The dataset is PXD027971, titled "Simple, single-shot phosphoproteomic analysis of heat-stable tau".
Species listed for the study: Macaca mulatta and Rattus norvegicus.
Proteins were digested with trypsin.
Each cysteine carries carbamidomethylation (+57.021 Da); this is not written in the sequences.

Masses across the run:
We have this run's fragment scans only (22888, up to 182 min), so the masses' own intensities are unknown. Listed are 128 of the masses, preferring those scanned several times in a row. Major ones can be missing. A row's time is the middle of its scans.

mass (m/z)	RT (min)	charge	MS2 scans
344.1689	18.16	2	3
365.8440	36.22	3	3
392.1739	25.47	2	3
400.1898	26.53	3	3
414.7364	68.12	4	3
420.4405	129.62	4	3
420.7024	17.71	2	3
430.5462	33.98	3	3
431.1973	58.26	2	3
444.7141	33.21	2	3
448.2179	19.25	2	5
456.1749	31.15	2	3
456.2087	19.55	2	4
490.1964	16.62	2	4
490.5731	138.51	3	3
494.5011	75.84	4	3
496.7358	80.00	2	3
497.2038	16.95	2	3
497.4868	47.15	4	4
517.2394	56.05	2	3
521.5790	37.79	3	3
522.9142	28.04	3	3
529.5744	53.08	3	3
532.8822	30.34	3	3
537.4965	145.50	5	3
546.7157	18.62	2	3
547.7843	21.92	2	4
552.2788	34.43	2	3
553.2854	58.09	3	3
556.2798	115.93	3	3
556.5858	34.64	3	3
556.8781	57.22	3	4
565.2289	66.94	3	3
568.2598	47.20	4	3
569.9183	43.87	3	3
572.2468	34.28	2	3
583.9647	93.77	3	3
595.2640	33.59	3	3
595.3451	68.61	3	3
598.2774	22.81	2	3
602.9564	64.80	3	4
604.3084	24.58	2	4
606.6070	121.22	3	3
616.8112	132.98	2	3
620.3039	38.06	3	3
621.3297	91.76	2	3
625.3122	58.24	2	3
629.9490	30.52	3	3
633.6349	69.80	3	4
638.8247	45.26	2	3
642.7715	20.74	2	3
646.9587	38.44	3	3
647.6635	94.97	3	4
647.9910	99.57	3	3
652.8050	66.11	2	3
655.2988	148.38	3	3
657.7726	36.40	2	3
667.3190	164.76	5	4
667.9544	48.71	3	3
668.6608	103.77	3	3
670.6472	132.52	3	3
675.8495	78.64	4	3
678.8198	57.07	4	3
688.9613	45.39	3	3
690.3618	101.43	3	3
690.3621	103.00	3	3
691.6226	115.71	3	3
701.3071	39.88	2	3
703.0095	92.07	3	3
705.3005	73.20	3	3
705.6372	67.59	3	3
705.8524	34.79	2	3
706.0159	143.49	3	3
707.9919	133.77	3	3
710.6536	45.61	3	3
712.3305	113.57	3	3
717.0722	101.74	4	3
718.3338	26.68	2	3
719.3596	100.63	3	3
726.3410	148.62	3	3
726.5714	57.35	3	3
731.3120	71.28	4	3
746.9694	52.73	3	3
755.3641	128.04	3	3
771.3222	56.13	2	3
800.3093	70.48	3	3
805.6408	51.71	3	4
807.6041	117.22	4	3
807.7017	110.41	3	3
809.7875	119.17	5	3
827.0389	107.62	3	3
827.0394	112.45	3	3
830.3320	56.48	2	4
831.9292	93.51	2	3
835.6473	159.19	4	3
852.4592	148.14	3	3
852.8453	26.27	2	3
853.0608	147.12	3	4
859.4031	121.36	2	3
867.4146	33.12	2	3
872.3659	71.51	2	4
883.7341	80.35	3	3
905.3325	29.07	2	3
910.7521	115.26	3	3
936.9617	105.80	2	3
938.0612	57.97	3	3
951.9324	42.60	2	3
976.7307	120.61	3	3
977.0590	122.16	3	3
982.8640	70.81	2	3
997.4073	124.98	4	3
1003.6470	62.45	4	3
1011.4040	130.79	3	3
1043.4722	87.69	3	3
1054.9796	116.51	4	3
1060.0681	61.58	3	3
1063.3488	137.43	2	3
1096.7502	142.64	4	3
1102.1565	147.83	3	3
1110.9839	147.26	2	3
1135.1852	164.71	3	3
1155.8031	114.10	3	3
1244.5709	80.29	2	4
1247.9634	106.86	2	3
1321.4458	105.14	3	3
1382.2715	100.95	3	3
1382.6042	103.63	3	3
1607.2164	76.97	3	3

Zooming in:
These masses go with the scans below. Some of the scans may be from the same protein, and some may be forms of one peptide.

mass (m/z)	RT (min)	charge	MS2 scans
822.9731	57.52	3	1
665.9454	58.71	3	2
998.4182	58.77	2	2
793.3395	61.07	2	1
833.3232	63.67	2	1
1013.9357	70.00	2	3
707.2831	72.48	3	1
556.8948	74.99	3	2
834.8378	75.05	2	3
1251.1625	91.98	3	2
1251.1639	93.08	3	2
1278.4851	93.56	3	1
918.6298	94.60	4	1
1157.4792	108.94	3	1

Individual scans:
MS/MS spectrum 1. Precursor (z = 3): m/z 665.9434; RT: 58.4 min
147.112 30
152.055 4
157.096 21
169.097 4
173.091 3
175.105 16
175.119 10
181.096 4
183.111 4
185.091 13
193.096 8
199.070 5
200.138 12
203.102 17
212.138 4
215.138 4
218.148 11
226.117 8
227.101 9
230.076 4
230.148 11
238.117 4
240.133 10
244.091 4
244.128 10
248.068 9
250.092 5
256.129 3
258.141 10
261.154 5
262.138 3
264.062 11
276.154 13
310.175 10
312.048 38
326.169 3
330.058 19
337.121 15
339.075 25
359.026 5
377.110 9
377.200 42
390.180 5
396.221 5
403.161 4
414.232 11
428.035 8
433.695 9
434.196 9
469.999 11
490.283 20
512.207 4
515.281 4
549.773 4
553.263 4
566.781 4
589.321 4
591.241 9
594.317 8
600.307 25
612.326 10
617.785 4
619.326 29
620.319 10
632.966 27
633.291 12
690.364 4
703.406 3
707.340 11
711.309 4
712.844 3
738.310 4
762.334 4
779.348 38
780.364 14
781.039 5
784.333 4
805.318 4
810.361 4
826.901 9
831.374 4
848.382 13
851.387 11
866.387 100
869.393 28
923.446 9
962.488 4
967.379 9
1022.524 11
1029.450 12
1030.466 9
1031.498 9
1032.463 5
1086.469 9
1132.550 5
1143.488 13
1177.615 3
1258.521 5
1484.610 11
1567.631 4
Interpretation: TTKT(ph)PEDGGYSCEITEK
Chance of being right: 0.80
Close rivals: T(ph)TKTPEDGGYSCEITEK (confidence 0.05)
The site of the modification is ambiguous.
Protein: Microtubule-associated protein 1B (Map1b, P15205, Rattus norvegicus)
Identified fragments (first sequence): 147.11 [y1], 157.10 [b3-H2O++], 175.11 [a2], 185.09 [b2-H2O], 203.10 [b2], 212.14 [int. TK-H2O], 215.14 [int. IT], 227.10 [int. PE], 230.08 [int. DGG], 230.15 [int. TK], 248.07 [int. SC], 258.14 [y2-H2O], 276.15 [y2], 377.11 [int. SCE], 377.20 [y3], 390.18 [y6++], 403.16 [int. CEI], 414.23 [b4-H3PO4], 433.70 [y7++], 434.20 [y7++ 13C], 490.28 [y4], 512.21 [b4], 619.33 [y5], 738.31 [b6], 762.33 [y6-NH3], 779.35 [y6], 784.33 [y14-H3PO4++], 848.38 [y7-H2O], 866.39 [y7], 869.39 [b9-H3PO4], 967.38 [b9], 1029.45 [y8], 1032.46 [b10-H3PO4], 1086.47 [y9], 1143.49 [y10], 1258.52 [y11], 1484.61 [y13], 1567.63 [y14-H3PO4]

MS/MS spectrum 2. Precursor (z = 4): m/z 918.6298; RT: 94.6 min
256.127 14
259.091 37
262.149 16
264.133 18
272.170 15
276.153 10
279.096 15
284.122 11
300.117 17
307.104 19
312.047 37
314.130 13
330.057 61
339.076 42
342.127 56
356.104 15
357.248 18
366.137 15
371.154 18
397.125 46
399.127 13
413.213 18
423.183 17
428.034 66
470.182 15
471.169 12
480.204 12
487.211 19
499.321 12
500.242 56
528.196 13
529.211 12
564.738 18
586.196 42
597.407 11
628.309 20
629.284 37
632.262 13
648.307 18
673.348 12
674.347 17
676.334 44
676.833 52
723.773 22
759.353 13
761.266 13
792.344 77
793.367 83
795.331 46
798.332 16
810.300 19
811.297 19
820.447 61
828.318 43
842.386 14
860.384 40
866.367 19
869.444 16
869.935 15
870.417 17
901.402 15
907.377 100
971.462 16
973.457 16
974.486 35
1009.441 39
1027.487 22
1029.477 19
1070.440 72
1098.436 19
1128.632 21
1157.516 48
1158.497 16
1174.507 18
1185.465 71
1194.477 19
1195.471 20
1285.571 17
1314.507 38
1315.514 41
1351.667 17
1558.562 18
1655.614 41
Interpretation: TPGDFNYAYQKPESTTESPDEEDYDYESHEK
Chance of being right: 0.99
Protein: Microtubule-associated protein 1B (Map1b, P15205, Rattus norvegicus)
Identified fragments: 256.13 [b3], 276.15 [y2], 300.12 [int. SPD], 314.13 [int. PES], 342.13 [int. PDE], 371.15 [b4], 413.21 [y3], 471.17 [int. PDEE], 500.24 [y4], 586.20 [int. PDEED], 629.28 [y5], 632.26 [b6], 792.34 [y6], 795.33 [b7], 828.32 [y13++], 866.37 [b8], 907.38 [y7], 1070.44 [y8], 1185.47 [y9], 1285.57 [b11], 1314.51 [y10], 1315.51 [y10 13C], 1558.56 [y12], 1655.61 [y13]

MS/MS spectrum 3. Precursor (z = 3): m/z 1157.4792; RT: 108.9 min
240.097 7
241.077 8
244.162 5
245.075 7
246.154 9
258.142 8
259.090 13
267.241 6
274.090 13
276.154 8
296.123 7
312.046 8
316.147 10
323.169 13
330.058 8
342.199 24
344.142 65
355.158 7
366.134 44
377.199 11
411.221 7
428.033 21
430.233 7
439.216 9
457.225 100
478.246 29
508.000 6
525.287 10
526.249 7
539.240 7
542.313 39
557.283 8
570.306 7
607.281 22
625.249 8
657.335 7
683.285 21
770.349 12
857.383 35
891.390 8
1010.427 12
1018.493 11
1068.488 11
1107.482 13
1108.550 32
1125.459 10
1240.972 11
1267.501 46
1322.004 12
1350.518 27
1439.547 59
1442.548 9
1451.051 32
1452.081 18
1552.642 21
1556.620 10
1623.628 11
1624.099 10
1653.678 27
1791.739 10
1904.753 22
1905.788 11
Interpretation: LLDDISNGYDDTEDGGHTLGDCSYSYETTEK
Chance of being right: 0.99
Protein: Microtubule-associated protein 1B (Map1b, P15205, Rattus norvegicus)
Identified fragments: 245.08 [int. ED], 258.14 [y2-H2O], 276.15 [y2], 316.15 [int. DIS], 342.20 [b3], 344.14 [int. LDD], 377.20 [y3], 439.22 [b4-H2O], 457.23 [b4], 478.25 [y4], 542.31 [a5], 570.31 [b5], 607.28 [y5], 625.25 [y10-H2O++], 657.34 [b6], 770.35 [y6], 857.38 [y7], 1107.48 [y9], 1125.46 [y20++], 1267.50 [y10], 1322.00 [y23++], 1350.52 [y24++], 1439.55 [y12], 1442.55 [y26-NH3++], 1451.05 [y26++], 1552.64 [y13], 1653.68 [y14]

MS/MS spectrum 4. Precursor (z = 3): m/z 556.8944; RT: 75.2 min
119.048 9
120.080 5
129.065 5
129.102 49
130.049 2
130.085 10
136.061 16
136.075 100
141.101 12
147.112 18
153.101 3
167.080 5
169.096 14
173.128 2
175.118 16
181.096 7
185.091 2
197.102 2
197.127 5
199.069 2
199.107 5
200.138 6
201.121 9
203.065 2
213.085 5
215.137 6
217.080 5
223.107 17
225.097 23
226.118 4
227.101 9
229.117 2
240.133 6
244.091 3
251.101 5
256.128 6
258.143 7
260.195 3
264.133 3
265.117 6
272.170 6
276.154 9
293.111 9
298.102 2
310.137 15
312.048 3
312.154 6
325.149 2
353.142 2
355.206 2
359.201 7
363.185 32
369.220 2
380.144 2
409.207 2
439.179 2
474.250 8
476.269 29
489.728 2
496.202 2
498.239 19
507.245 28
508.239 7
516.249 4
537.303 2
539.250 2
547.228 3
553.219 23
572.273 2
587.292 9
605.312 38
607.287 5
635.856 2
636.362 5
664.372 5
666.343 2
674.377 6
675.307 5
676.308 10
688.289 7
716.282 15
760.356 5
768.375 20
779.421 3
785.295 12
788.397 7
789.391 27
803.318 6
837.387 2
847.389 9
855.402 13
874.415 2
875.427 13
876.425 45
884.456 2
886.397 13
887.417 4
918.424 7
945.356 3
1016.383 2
Interpretation: T(ph)PEEGGYSYEISEK
Chance of being right: 0.99
Protein: Microtubule-associated protein 1B (Map1b, P15205, Rattus norvegicus)
Identified fragments: 129.10 [y1-H2O], 130.09 [y1-NH3], 136.08 [imm Y], 147.11 [y1], 181.10 [b2-H3PO4], 244.09 [int. EGG], 258.14 [y2-H2O], 276.15 [y2], 310.14 [b3-H3PO4], 363.19 [y3], 380.14 [int. SYE], 439.18 [b4-H3PO4], 476.27 [y4], 496.20 [b5-H3PO4], 553.22 [b6-H3PO4], 605.31 [y5], 716.28 [b7-H3PO4], 768.38 [y6], 803.32 [b8-H3PO4], 837.39 [y7-H2O], 855.40 [y7]

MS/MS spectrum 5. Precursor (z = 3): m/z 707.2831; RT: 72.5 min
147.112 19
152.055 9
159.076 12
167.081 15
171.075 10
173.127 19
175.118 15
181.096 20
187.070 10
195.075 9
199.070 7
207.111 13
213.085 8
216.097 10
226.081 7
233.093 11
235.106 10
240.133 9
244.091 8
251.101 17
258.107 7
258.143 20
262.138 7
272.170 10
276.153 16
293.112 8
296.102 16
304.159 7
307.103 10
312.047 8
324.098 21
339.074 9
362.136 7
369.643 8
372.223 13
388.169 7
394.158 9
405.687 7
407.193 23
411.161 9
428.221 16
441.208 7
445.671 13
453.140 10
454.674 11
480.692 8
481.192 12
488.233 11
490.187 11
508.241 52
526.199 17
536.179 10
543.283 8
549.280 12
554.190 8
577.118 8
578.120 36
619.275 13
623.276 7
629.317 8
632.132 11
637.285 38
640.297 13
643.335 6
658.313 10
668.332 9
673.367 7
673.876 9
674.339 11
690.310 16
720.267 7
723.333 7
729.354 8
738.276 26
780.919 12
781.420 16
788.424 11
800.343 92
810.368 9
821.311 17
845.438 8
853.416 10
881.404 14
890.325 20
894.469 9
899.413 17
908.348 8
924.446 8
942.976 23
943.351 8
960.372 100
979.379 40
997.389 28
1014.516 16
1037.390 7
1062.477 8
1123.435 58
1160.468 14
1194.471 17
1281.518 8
Interpretation: TTRS(ph)PDTSAYCYETMEK
Chance of being right: 0.75
Close rivals: TT(ph)RSPDTSAYCYETMEK (confidence 0.15); T(ph)TRSPDTSAYCYETMEK (confidence 0.05)
The site of the modification is ambiguous.
Protein: Microtubule-associated protein 1B (Map1b, P15205, Rattus norvegicus)
Identified fragments (first sequence): 147.11 [y1], 159.08 [int. SA], 207.11 [int. AY-CO], 213.09 [int. PD], 233.09 [int. TM], 235.11 [int. AY], 258.14 [y2-H2O], 276.15 [y2], 293.11 [int. YE], 296.10 [int. YC-CO], 324.10 [int. YC], 362.14 [int. ETM], 369.64 [b6++], 394.16 [int. YET], 407.19 [y3], 411.16 [b7-H2O++], 428.22 [b4-H3PO4], 453.14 [int. CYE], 454.67 [b8-H2O++], 480.69 [y7++], 490.19 [b9-H2O++], 508.24 [y4], 526.20 [b4], 536.18 [int. RS(ph)PD], 554.19 [int. CYET], 619.28 [y5-H2O], 637.29 [y5], 640.30 [b6-H3PO4], 720.27 [b6-H2O], 738.28 [b6], 800.34 [y6], 821.31 [b7-H2O], 899.41 [b9-H3PO4], 908.35 [b8-H2O], 943.35 [y7-NH3], 960.37 [y7], 979.38 [b9-H2O], 997.39 [b9], 1062.48 [b10-H3PO4], 1123.44 [y8], 1194.47 [y9], 1281.52 [y10]

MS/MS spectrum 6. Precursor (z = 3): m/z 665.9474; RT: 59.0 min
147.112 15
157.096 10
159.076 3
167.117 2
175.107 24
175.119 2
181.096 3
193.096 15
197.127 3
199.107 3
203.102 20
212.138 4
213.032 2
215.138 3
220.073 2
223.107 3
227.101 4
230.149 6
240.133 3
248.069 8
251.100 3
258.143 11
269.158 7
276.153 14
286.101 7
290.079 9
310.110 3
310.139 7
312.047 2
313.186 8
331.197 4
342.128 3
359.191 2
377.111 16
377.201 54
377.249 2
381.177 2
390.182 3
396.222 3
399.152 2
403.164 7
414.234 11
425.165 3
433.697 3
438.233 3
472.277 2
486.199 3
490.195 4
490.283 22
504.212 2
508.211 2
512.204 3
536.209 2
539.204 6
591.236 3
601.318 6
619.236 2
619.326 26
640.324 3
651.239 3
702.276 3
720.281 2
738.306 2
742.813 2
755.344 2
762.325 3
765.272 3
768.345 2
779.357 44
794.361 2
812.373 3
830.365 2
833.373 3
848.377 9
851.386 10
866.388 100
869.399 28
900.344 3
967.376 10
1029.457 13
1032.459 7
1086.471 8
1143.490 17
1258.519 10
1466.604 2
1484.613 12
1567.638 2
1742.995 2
Interpretation: TTKT(ph)PEDGGYSCEITEK
Chance of being right: 0.95
Protein: Microtubule-associated protein 1B (Map1b, P15205, Rattus norvegicus)
Identified fragments: 147.11 [y1], 157.10 [b3-H2O++], 175.11 [a2], 197.13 [int. IT-H2O], 199.11 [int. PE-CO], 203.10 [b2], 212.14 [int. TK-H2O], 215.14 [int. IT], 220.07 [int. SC-CO], 223.11 [int. YS-CO], 227.10 [int. PE], 230.15 [int. TK], 248.07 [int. SC], 251.10 [int. YS], 258.14 [y2-H2O], 276.15 [y2], 290.08 [int. CE], 313.19 [b3-H2O], 331.20 [b3], 342.13 [int. PED], 359.19 [y3-H2O], 377.11 [int. SCE], 377.20 [y3], 381.18 [y6-H2O++], 390.18 [y6++], 399.15 [int. PEDG], 403.16 [int. CEI], 414.23 [b4-H3PO4], 433.70 [y7++], 472.28 [y4-H2O], 490.20 [int. SCEI], 490.28 [y4], 504.21 [int. CEIT], 508.21 [int. TKT(ph)P], 512.20 [b4], 536.21 [int. KT(ph)PE], 601.32 [y5-H2O], 619.24 [int. PEDGGY], 619.33 [y5], 640.32 [b6-H3PO4], 738.31 [b6], 742.81 [y13++], 755.34 [b7-H3PO4], 762.33 [y6-NH3], 779.36 [y6], 812.37 [b8-H3PO4], 848.38 [y7-H2O], 866.39 [y7], 869.40 [b9-H3PO4], 967.38 [b9], 1029.46 [y8], 1032.46 [b10-H3PO4], 1086.47 [y9], 1143.49 [y10], 1258.52 [y11], 1466.60 [y13-H2O], 1484.61 [y13], 1567.64 [y14-H3PO4]

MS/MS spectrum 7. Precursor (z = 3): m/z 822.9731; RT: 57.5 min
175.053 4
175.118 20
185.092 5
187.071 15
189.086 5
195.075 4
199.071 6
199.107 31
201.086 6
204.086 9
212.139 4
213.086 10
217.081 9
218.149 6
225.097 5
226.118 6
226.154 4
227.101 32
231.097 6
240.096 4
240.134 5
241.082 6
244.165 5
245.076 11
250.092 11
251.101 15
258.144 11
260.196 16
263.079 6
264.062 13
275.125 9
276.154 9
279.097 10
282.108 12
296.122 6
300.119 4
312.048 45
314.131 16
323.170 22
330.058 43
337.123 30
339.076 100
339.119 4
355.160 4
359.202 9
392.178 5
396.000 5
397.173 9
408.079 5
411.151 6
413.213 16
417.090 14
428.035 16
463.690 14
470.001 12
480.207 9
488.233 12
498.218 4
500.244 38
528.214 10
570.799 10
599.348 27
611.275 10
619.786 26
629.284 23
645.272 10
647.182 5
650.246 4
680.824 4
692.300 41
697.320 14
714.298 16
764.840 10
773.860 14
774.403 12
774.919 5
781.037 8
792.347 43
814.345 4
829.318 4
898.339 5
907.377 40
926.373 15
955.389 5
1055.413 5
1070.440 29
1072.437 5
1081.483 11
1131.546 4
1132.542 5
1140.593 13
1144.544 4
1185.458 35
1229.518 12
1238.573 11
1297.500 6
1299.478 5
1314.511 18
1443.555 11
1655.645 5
Relative to scan 2, the neutral mass is about 1204.59 Da lighter. Recurring here: that scan's y4, y5, y6, y7, y8, y9, y10 and y13.
Interpretation: PESTTES(ph)PDEEDYDYESHEK
Chance of being right: 0.95
Protein: Microtubule-associated protein 1B (Map1b, P15205, Rattus norvegicus)
Identified fragments: 199.11 [a2], 227.10 [b2], 258.14 [y2-H2O], 276.15 [y2], 296.12 [b3-H2O], 314.13 [b3], 397.17 [b4-H2O], 413.21 [y3], 498.22 [b5-H2O], 500.24 [y4], 611.28 [y5-H2O], 629.28 [y5], 645.27 [b6], 714.30 [b7-H3PO4], 792.35 [y6], 907.38 [y7], 926.37 [b9-H3PO4], 1055.41 [b10-H3PO4], 1070.44 [y8], 1185.46 [y9], 1299.48 [b12-H3PO4], 1314.51 [y10], 1443.56 [y11], 1655.65 [y13]

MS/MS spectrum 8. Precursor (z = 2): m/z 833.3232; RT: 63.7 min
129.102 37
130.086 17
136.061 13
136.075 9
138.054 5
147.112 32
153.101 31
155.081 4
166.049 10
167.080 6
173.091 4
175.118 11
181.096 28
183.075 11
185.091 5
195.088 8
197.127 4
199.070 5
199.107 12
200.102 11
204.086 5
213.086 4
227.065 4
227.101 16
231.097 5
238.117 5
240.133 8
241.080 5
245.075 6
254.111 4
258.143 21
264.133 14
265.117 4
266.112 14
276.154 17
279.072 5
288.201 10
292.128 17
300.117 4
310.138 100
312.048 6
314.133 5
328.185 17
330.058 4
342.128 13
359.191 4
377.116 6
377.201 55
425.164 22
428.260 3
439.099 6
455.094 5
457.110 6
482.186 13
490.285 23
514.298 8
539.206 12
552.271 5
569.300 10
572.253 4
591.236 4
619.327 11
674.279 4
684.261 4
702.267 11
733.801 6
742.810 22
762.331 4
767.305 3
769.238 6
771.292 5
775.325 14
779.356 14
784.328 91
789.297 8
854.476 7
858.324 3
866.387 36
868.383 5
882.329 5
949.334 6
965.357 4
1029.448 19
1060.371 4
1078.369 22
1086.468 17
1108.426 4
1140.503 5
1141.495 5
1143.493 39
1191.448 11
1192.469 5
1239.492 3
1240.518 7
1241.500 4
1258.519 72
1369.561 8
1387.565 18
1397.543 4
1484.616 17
Against scan 6, the neutral mass is about 330.19 Da lighter. Recurring here: that scan's y6, y7, y8, y9, y10, y11, y13 and y13++.
Interpretation: T(ph)PEDGGYSCEITEK
Chance of being right: 0.99
Protein: Microtubule-associated protein 1B (Map1b, P15205, Rattus norvegicus)
Identified fragments: 129.10 [y1-H2O], 130.09 [y1-NH3], 136.08 [imm Y], 147.11 [y1], 181.10 [b2-H3PO4], 199.11 [int. PE-CO], 213.09 [int. TE-H2O], 227.07 [int. ED-H2O], 227.10 [int. PE], 231.10 [int. TE], 245.08 [int. ED], 258.14 [y2-H2O], 276.15 [y2], 279.07 [b2], 310.14 [b3-H3PO4], 342.13 [int. PED], 359.19 [y3-H2O], 377.20 [y3], 425.16 [b4-H3PO4], 482.19 [b5-H3PO4], 490.29 [y4], 539.21 [b6-H3PO4], 572.25 [y10++], 619.33 [y5], 702.27 [b7-H3PO4], 733.80 [y13-H2O++], 742.81 [y13++], 762.33 [y6-NH3], 779.36 [y6], 784.33 [precursor-H3PO4++], 789.30 [b8-H3PO4], 866.39 [y7], 949.33 [b9-H3PO4], 1029.45 [y8], 1078.37 [b10-H3PO4], 1086.47 [y9], 1143.49 [y10], 1191.45 [b11-H3PO4], 1240.52 [y11-H2O], 1241.50 [y11-NH3], 1258.52 [y11], 1369.56 [y12-H2O], 1387.57 [y12], 1484.62 [y13]

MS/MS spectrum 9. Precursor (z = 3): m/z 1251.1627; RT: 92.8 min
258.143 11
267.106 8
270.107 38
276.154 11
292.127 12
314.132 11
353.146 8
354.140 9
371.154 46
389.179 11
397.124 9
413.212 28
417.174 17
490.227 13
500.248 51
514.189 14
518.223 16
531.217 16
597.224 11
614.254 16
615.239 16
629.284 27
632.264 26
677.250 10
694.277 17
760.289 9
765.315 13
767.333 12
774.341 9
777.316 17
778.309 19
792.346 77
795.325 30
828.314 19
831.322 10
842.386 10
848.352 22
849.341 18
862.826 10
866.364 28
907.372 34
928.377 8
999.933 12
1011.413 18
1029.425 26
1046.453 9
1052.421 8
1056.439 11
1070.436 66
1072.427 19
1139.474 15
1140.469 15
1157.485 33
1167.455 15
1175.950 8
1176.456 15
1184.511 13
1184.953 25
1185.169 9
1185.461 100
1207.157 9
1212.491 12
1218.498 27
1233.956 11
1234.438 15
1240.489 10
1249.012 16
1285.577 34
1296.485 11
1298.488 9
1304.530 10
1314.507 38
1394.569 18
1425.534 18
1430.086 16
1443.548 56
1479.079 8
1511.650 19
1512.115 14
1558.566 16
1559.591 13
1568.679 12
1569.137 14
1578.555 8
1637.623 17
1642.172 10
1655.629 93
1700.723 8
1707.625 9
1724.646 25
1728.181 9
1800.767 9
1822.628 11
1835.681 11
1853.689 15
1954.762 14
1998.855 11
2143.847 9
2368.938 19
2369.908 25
Compared with scan 2, this peptide measures about 79.98 Da heavier. The peaks in common include scan 2's y6, y7, y8, y9, y10, y12, y13 and y13++.
Interpretation: TPGDFNYAYQKPESTTES(ph)PDEEDYDYESHEK
Chance of being right: 0.99
Protein: Microtubule-associated protein 1B (Map1b, P15205, Rattus norvegicus)
Identified fragments: 258.14 [y2-H2O], 267.11 [int. HE], 270.11 [int. PGD], 276.15 [y2], 292.13 [int. YQ], 314.13 [int. PES], 353.15 [b4-H2O], 354.14 [int. ESH], 371.15 [b4], 413.21 [y3], 417.17 [int. PGDF], 490.23 [a5], 500.25 [y4], 518.22 [b5], 531.22 [int. PGDFN], 614.25 [b6-H2O], 615.24 [b6-NH3], 629.28 [y5], 632.26 [b6], 694.28 [int. PGDFNY], 767.33 [a7], 774.34 [y6-H2O], 777.32 [b7-H2O], 792.35 [y6], 795.33 [b7], 828.31 [y13++], 848.35 [b8-H2O], 849.34 [b8-NH3], 862.83 [y14-H3PO4++], 866.36 [b8], 907.37 [y7], 999.93 [b18-H3PO4++], 1011.41 [b9-H2O], 1029.43 [b9], 1052.42 [y8-H2O], 1070.44 [y8], 1139.47 [b10-H2O], 1140.47 [b10-NH3], 1157.49 [b10], 1167.46 [y9-H2O], 1184.95 [y20-H3PO4++], 1185.46 [y9], 1218.50 [precursor-H3PO4+++], 1233.96 [y20++], 1249.01 [y21-H3PO4++], 1285.58 [b11], 1296.49 [y10-H2O], 1314.51 [y10], 1394.57 [y23-H3PO4++], 1425.53 [y11-H2O], 1430.09 [y24-H3PO4++], 1443.55 [y11], 1479.08 [y24++], 1558.57 [y12], 1637.62 [y13-H2O], 1642.17 [y27-H3PO4++], 1655.63 [y13], 1724.65 [y14-H3PO4], 1728.18 [y29-H3PO4++], 1822.63 [y14], 1853.69 [y15-H3PO4], 1998.86 [b18-H3PO4]

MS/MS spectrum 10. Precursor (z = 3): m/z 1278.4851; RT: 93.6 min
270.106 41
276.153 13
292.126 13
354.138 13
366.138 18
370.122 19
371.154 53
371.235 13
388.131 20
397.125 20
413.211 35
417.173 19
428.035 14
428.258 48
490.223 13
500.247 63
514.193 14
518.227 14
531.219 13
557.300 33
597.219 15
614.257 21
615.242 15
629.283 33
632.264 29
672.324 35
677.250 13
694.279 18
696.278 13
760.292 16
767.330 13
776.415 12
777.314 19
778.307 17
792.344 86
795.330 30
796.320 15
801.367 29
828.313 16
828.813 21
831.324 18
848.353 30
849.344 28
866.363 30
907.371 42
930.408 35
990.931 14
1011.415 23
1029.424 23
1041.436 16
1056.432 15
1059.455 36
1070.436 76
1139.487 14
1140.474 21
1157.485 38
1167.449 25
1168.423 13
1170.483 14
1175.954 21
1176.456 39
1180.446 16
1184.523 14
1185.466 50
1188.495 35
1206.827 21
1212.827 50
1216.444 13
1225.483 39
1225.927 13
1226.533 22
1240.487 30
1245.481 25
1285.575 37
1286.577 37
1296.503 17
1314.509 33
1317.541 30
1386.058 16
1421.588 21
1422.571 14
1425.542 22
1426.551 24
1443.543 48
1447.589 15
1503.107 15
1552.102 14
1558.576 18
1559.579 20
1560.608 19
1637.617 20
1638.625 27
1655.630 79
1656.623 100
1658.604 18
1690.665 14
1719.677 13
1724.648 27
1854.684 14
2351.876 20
Interpretation: TPGDFNYAYQKPES(ph)TTES(ph)PDEEDYDYESHEK with an M+2 precursor
Chance of being right: 0.50
Close rivals: TPGDFNYAYQKPEST(ph)TES(ph)PDEEDYDYESHEK with an M+2 precursor (confidence 0.25); TPGDFNYAYQKPESTT(ph)ES(ph)PDEEDYDYESHEK with an M+2 precursor (confidence 0.20)
The site of the modification is ambiguous.
Protein: Microtubule-associated protein 1B (Map1b, P15205, Rattus norvegicus)
Identified fragments (first sequence): 270.11 [int. PGD], 276.15 [y2], 292.13 [int. YQ], 354.14 [int. ESH], 371.15 [b4], 413.21 [y3], 417.17 [int. PGDF], 490.22 [a5], 500.25 [y4], 518.23 [b5], 531.22 [int. PGDFN], 614.26 [b6-H2O], 615.24 [b6-NH3], 629.28 [y5], 632.26 [b6], 694.28 [int. PGDFNY], 767.33 [a7], 777.31 [b7-H2O], 778.31 [b7-NH3], 792.34 [y6], 795.33 [b7], 828.31 [y13++], 828.81 [y13++ 13C], 831.32 [b14-NH3++], 848.35 [b8-H2O], 849.34 [b8-NH3], 866.36 [b8], 907.37 [y7], 1011.42 [b9-H2O], 1029.42 [b9], 1070.44 [y8], 1139.49 [b10-H2O], 1157.49 [b10], 1167.45 [y9-H2O], 1168.42 [y9-NH3], 1185.47 [y9], 1285.58 [b11], 1286.58 [b11 13C], 1296.50 [y10-H2O], 1314.51 [y10], 1425.54 [y11-H2O], 1426.55 [y11-H2O 13C], 1443.54 [y11], 1558.58 [y12], 1559.58 [y12 13C], 1637.62 [y13-H2O], 1638.63 [y13-H2O 13C], 1655.63 [y13], 1656.62 [y13 13C], 1724.65 [y14-H3PO4]

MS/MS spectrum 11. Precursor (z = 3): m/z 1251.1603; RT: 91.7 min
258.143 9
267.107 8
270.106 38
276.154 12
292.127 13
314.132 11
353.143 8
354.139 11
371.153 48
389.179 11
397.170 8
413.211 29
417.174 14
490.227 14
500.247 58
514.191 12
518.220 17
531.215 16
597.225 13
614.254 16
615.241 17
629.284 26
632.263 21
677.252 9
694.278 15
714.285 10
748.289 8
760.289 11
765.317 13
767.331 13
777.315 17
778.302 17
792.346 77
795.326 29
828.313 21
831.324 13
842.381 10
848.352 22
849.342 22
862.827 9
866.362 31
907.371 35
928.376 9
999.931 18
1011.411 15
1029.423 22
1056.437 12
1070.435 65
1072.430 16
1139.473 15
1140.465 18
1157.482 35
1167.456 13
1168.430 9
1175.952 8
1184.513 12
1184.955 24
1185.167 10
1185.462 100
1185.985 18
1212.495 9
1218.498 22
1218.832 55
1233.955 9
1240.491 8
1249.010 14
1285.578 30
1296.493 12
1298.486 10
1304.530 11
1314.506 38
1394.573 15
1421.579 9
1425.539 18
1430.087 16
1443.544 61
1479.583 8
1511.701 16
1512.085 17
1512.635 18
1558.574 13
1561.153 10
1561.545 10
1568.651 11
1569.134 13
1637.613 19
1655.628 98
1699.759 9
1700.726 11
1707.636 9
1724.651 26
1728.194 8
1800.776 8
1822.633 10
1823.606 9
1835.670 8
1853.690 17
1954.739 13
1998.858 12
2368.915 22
Same precursor as scan 9. Shared peaks include that scan's y9, y10, y11, y12, y13, y13++, y14 and y20++.
Interpretation: TPGDFNYAYQKPESTTES(ph)PDEEDYDYESHEK
Chance of being right: 0.99
Protein: Microtubule-associated protein 1B (Map1b, P15205, Rattus norvegicus)
Identified fragments: 258.14 [y2-H2O], 267.11 [int. HE], 270.11 [int. PGD], 276.15 [y2], 292.13 [int. YQ], 314.13 [int. PES], 353.14 [b4-H2O], 354.14 [int. ESH], 371.15 [b4], 413.21 [y3], 417.17 [int. PGDF], 490.23 [a5], 500.25 [y4], 518.22 [b5], 531.22 [int. PGDFN], 614.25 [b6-H2O], 615.24 [b6-NH3], 629.28 [y5], 632.26 [b6], 694.28 [int. PGDFNY], 767.33 [a7], 777.32 [b7-H2O], 778.30 [b7-NH3], 792.35 [y6], 795.33 [b7], 828.31 [y13++], 848.35 [b8-H2O], 849.34 [b8-NH3], 862.83 [y14-H3PO4++], 866.36 [b8], 907.37 [y7], 999.93 [b18-H3PO4++], 1011.41 [b9-H2O], 1029.42 [b9], 1070.44 [y8], 1139.47 [b10-H2O], 1140.47 [b10-NH3], 1157.48 [b10], 1167.46 [y9-H2O], 1168.43 [y9-NH3], 1184.96 [y20-H3PO4++], 1185.46 [y9], 1218.50 [precursor-H3PO4+++], 1218.83 [precursor-H3PO4+++ 13C], 1233.96 [y20++], 1249.01 [y21-H3PO4++], 1285.58 [b11], 1296.49 [y10-H2O], 1314.51 [y10], 1394.57 [y23-H3PO4++], 1425.54 [y11-H2O], 1430.09 [y24-H3PO4++], 1443.54 [y11], 1558.57 [y12], 1637.61 [y13-H2O], 1655.63 [y13], 1699.76 [b15], 1724.65 [y14-H3PO4], 1728.19 [y29-H3PO4++], 1822.63 [y14], 1853.69 [y15-H3PO4], 1954.74 [y16-H3PO4], 1998.86 [b18-H3PO4], 2368.92 [y20-H3PO4]

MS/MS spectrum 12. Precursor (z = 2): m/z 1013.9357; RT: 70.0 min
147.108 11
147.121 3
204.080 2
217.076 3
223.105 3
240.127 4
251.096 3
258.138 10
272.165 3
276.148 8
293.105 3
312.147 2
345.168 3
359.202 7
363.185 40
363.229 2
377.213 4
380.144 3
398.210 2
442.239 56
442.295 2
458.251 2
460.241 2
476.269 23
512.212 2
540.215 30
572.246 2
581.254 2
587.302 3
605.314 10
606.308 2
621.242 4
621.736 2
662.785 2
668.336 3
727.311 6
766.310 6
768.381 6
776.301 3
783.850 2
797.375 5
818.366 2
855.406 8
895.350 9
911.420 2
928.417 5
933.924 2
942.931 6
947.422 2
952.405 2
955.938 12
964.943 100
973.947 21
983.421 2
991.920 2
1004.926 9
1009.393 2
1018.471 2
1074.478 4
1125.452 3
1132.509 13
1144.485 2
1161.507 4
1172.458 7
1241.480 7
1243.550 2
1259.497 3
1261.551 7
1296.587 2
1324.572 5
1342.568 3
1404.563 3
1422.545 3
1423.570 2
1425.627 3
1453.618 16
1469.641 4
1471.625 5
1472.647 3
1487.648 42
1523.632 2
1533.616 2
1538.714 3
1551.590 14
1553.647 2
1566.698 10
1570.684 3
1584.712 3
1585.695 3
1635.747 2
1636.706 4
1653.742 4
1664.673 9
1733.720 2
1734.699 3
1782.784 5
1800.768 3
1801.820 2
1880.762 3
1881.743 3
Relative to scan 4, this peptide measures about 358.20 Da heavier. The peaks in common include scan 4's y3, y4, y5, y6 and y7.
Interpretation: TTRT(ph)PEEGGYSYEISEK
Chance of being right: 0.99
Protein: Microtubule-associated protein 1B (Map1b, P15205, Rattus norvegicus)
Identified fragments: 359.20 [b3], 363.19 [y3], 380.14 [int. SYE], 442.24 [b4-H3PO4], 476.27 [y4], 540.22 [b4], 581.25 [b11-H3PO4++], 587.30 [y5-H2O], 605.31 [y5], 621.24 [b11-H2O++], 621.74 [b11-NH3++], 662.79 [b12-H3PO4++], 668.34 [b6-H3PO4], 727.31 [b13-H3PO4++], 766.31 [b6], 768.38 [y6], 776.30 [b13++], 783.85 [b14-H3PO4++], 797.38 [b7-H3PO4], 855.41 [y7], 895.35 [b7], 911.42 [b9-H3PO4], 964.94 [precursor-H3PO4++], 1004.93 [precursor-H2O++], 1009.39 [b9], 1018.47 [y8], 1074.48 [b10-H3PO4], 1132.51 [y10], 1161.51 [b11-H3PO4], 1172.46 [b10], 1241.48 [b11-H2O], 1243.55 [y11-H2O], 1259.50 [b11], 1261.55 [y11], 1324.57 [b12-H3PO4], 1422.55 [b12], 1453.62 [b13-H3PO4], 1469.64 [y13-H2O], 1487.65 [y13], 1551.59 [b13], 1566.70 [b14-H3PO4], 1570.68 [y14-H3PO4], 1653.74 [b15-H3PO4], 1664.67 [b14], 1782.78 [b16-H3PO4], 1880.76 [b16]

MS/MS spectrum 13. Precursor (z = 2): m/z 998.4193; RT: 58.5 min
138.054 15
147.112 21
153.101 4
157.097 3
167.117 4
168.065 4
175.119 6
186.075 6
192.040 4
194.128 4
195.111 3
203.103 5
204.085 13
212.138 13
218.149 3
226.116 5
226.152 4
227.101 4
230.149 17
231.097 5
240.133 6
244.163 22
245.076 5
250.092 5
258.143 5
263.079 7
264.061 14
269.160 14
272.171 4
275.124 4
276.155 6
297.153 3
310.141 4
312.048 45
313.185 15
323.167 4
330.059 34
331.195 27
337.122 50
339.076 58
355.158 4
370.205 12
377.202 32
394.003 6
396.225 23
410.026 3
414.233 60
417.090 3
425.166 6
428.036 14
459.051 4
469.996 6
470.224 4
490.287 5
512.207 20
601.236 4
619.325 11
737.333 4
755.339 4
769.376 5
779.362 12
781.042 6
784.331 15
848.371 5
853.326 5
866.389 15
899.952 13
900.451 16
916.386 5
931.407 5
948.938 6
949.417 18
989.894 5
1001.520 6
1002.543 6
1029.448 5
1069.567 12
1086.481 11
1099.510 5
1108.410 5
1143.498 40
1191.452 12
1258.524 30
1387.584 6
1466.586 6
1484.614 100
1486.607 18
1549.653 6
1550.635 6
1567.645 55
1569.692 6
Same neutral mass as scan 6, at another charge and at about the same time. Shared peaks include scan 6's y5, y6, y7, y8, y9, y10, y11 and y13.
Interpretation: TTKT(ph)PEDGGYSCEITEK
Chance of being right: 0.99
Protein: Microtubule-associated protein 1B (Map1b, P15205, Rattus norvegicus)
Identified fragments: 147.11 [y1], 203.10 [b2], 212.14 [int. TK-H2O], 227.10 [int. PE], 230.15 [int. TK], 231.10 [int. TE], 245.08 [int. ED], 258.14 [y2-H2O], 276.16 [y2], 313.19 [b3-H2O], 331.20 [b3], 377.20 [y3], 414.23 [b4-H3PO4], 490.29 [y4], 512.21 [b4], 619.33 [y5], 779.36 [y6], 784.33 [y14-H3PO4++], 848.37 [y7-H2O], 853.33 [b7], 866.39 [y7], 949.42 [precursor-H3PO4++], 989.89 [precursor-NH3++], 1029.45 [y8], 1086.48 [y9], 1143.50 [y10], 1258.52 [y11], 1387.58 [y12], 1466.59 [y13-H2O], 1484.61 [y13], 1567.65 [y14-H3PO4]

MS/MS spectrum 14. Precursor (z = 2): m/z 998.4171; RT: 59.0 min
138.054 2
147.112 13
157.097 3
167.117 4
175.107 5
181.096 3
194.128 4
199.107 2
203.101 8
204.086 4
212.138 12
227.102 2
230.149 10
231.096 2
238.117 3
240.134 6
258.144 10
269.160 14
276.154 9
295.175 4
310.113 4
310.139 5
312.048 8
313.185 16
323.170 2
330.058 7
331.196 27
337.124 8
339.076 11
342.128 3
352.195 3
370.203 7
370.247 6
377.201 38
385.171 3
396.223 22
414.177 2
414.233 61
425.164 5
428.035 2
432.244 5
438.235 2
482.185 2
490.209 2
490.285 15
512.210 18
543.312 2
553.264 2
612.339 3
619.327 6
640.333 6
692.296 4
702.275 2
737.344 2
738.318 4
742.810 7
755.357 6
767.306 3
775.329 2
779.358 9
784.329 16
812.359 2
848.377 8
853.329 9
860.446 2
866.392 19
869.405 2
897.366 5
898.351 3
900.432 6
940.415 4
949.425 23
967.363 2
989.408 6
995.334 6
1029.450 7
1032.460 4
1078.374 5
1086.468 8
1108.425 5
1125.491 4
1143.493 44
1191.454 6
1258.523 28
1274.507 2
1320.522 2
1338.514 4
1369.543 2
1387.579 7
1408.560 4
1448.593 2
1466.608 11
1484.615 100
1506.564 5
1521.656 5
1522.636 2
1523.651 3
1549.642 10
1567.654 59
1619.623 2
Same neutral mass as scan 6, in a different charge state and at about the same time. The peaks in common include that scan's y6, y7, y8, y9, y10, y11, y13 and y13++.
Interpretation: TTKT(ph)PEDGGYSCEITEK
Chance of being right: 0.99
Protein: Microtubule-associated protein 1B (Map1b, P15205, Rattus norvegicus)
Identified fragments: 147.11 [y1], 175.11 [a2], 199.11 [int. PE-CO], 203.10 [b2], 212.14 [int. TK-H2O], 227.10 [int. PE], 230.15 [int. TK], 231.10 [int. TE], 258.14 [y2-H2O], 276.15 [y2], 310.11 [int. KT(ph)], 313.19 [b3-H2O], 331.20 [b3], 342.13 [int. PED], 377.20 [y3], 414.23 [b4-H3PO4], 490.29 [y4], 512.21 [b4], 619.33 [y5], 640.33 [b6-H3PO4], 742.81 [y13++], 755.36 [b7-H3PO4], 779.36 [y6], 784.33 [y14-H3PO4++], 848.38 [y7-H2O], 853.33 [b7], 866.39 [y7], 897.37 [y15++], 949.43 [precursor-H3PO4++], 967.36 [b9], 989.41 [precursor-H2O++], 1029.45 [y8], 1032.46 [b10-H3PO4], 1086.47 [y9], 1125.49 [y10-H2O], 1143.49 [y10], 1258.52 [y11], 1369.54 [y12-H2O], 1408.56 [b13-H3PO4], 1466.61 [y13-H2O], 1484.62 [y13], 1521.66 [b14-H3PO4], 1567.65 [y14-H3PO4], 1619.62 [b14]

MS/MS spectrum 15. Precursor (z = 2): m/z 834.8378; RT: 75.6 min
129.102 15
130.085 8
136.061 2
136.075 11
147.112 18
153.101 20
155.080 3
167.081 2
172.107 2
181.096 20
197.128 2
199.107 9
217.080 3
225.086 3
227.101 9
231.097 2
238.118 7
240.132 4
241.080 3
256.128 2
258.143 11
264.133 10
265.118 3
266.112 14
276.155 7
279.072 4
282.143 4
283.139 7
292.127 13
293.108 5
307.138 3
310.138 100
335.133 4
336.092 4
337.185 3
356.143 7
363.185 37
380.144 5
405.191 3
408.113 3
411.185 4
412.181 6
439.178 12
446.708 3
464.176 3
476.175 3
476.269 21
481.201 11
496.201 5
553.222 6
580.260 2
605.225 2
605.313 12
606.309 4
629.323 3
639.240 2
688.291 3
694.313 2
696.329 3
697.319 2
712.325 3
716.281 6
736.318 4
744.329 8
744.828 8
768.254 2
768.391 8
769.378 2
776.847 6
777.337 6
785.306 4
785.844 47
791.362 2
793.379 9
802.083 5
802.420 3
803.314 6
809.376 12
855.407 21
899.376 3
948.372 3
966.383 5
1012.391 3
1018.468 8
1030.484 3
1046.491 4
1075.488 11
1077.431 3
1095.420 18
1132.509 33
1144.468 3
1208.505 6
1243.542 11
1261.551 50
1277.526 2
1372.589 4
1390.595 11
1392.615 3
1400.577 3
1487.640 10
Same neutral mass as scan 4, in a different charge state and at about the same time. The peaks in common include scan 4's y1, y2, y3, y4, y5 and y7.
Interpretation: T(ph)PEEGGYSYEISEK
Chance of being right: 0.99
Protein: Microtubule-associated protein 1B (Map1b, P15205, Rattus norvegicus)
Identified fragments: 129.10 [y1-H2O], 130.09 [y1-NH3], 136.08 [imm Y], 147.11 [y1], 181.10 [b2-H3PO4], 199.11 [int. PE-CO], 217.08 [int. SE], 227.10 [int. PE], 258.14 [y2-H2O], 276.16 [y2], 279.07 [b2], 310.14 [b3-H3PO4], 356.14 [int. PEE], 363.19 [y3], 380.14 [int. SYE], 408.11 [b3], 439.18 [b4-H3PO4], 476.27 [y4], 496.20 [b5-H3PO4], 553.22 [b6-H3PO4], 605.31 [y5], 716.28 [b7-H3PO4], 744.33 [y13++], 744.83 [y13++ 13C], 785.84 [precursor-H3PO4++], 803.31 [b8-H3PO4], 855.41 [y7], 966.38 [b9-H3PO4], 1018.47 [y8], 1075.49 [y9], 1095.42 [b10-H3PO4], 1132.51 [y10], 1208.51 [b11-H3PO4], 1243.54 [y11-H2O], 1261.55 [y11], 1372.59 [y12-H2O], 1390.60 [y12], 1487.64 [y13]

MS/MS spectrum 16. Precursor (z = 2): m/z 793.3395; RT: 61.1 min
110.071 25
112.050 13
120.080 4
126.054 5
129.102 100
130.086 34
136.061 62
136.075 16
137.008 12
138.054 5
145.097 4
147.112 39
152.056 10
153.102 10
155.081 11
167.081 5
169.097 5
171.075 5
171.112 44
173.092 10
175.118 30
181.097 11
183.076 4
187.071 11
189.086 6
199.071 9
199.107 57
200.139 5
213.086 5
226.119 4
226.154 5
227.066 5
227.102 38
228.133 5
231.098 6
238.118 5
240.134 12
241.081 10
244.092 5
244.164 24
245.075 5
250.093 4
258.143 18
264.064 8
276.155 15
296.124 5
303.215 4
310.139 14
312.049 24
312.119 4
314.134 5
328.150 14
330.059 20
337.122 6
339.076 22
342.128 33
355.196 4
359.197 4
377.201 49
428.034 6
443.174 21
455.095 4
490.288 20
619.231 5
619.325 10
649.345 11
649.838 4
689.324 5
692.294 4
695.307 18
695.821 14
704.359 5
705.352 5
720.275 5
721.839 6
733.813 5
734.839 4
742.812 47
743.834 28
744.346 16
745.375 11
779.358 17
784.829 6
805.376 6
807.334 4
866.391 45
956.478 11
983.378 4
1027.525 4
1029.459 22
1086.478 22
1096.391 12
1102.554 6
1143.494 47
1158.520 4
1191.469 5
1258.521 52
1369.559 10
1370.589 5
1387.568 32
Compared with scan 8, this peptide measures about 79.97 Da lighter. Shared peaks include scan 8's y6, y7, y8, y9, y10, y11, y12 and y13++. Shifted by that mass: scan 8's b2 to 199.11.
Interpretation: TPEDGGYSCEITEK
Chance of being right: 0.99
Protein: Microtubule-associated protein 1B (Map1b, P15205, Rattus norvegicus)
Identified fragments: 129.10 [y1-H2O], 130.09 [y1-NH3], 136.08 [imm Y], 147.11 [y1], 171.11 [a2], 181.10 [b2-H2O], 199.11 [b2], 213.09 [int. TE-H2O], 227.07 [int. ED-H2O], 227.10 [int. PE], 231.10 [int. TE], 245.08 [int. ED], 258.14 [y2-H2O], 276.16 [y2], 310.14 [b3-H2O], 328.15 [b3], 342.13 [int. PED], 359.20 [y3-H2O], 377.20 [y3], 443.17 [b4], 490.29 [y4], 619.23 [int. PEDGGY], 619.33 [y5], 720.28 [b7], 733.81 [y13-H2O++], 742.81 [y13++], 779.36 [y6], 784.83 [precursor-NH3++], 866.39 [y7], 1029.46 [y8], 1086.48 [y9], 1096.39 [b10], 1143.49 [y10], 1191.47 [b11-H2O], 1258.52 [y11], 1369.56 [y12-H2O], 1387.57 [y12]

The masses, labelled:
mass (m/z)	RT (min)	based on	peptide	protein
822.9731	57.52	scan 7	PESTTES(ph)PDEEDYDYESHEK	Map1b
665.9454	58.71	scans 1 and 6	TTKT(ph)PEDGGYSCEITEK	Map1b
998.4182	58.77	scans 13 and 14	TTKT(ph)PEDGGYSCEITEK	Map1b
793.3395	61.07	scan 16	TPEDGGYSCEITEK	Map1b
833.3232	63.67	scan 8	T(ph)PEDGGYSCEITEK	Map1b
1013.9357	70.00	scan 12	TTRT(ph)PEEGGYSYEISEK	Map1b
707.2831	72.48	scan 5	TTRS(ph)PDTSAYCYETMEK (site uncertain)	Map1b
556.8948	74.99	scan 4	T(ph)PEEGGYSYEISEK	Map1b
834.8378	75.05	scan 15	T(ph)PEEGGYSYEISEK	Map1b
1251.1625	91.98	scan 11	TPGDFNYAYQKPESTTES(ph)PDEEDYDYESHEK	Map1b
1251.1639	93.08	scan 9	TPGDFNYAYQKPESTTES(ph)PDEEDYDYESHEK	Map1b
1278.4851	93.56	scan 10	TPGDFNYAYQKPES(ph)TTES(ph)PDEEDYDYESHEK with an M+2 precursor (site uncertain)	Map1b
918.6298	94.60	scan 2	TPGDFNYAYQKPESTTESPDEEDYDYESHEK	Map1b
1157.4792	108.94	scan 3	LLDDISNGYDDTEDGGHTLGDCSYSYETTEK	Map1b

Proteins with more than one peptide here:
- Scans 1, 2, 3, 4, 5, 6, 7, 8, 9, 10, 11, 12, 13, 14, 15 and 16: 8 peptides of Microtubule-associated protein 1B (Map1b, P15205, Rattus norvegicus). These scans cover residues 1857-1887, 1922-1955, 1976-2006 and 2024-2040 of its 2461 residues.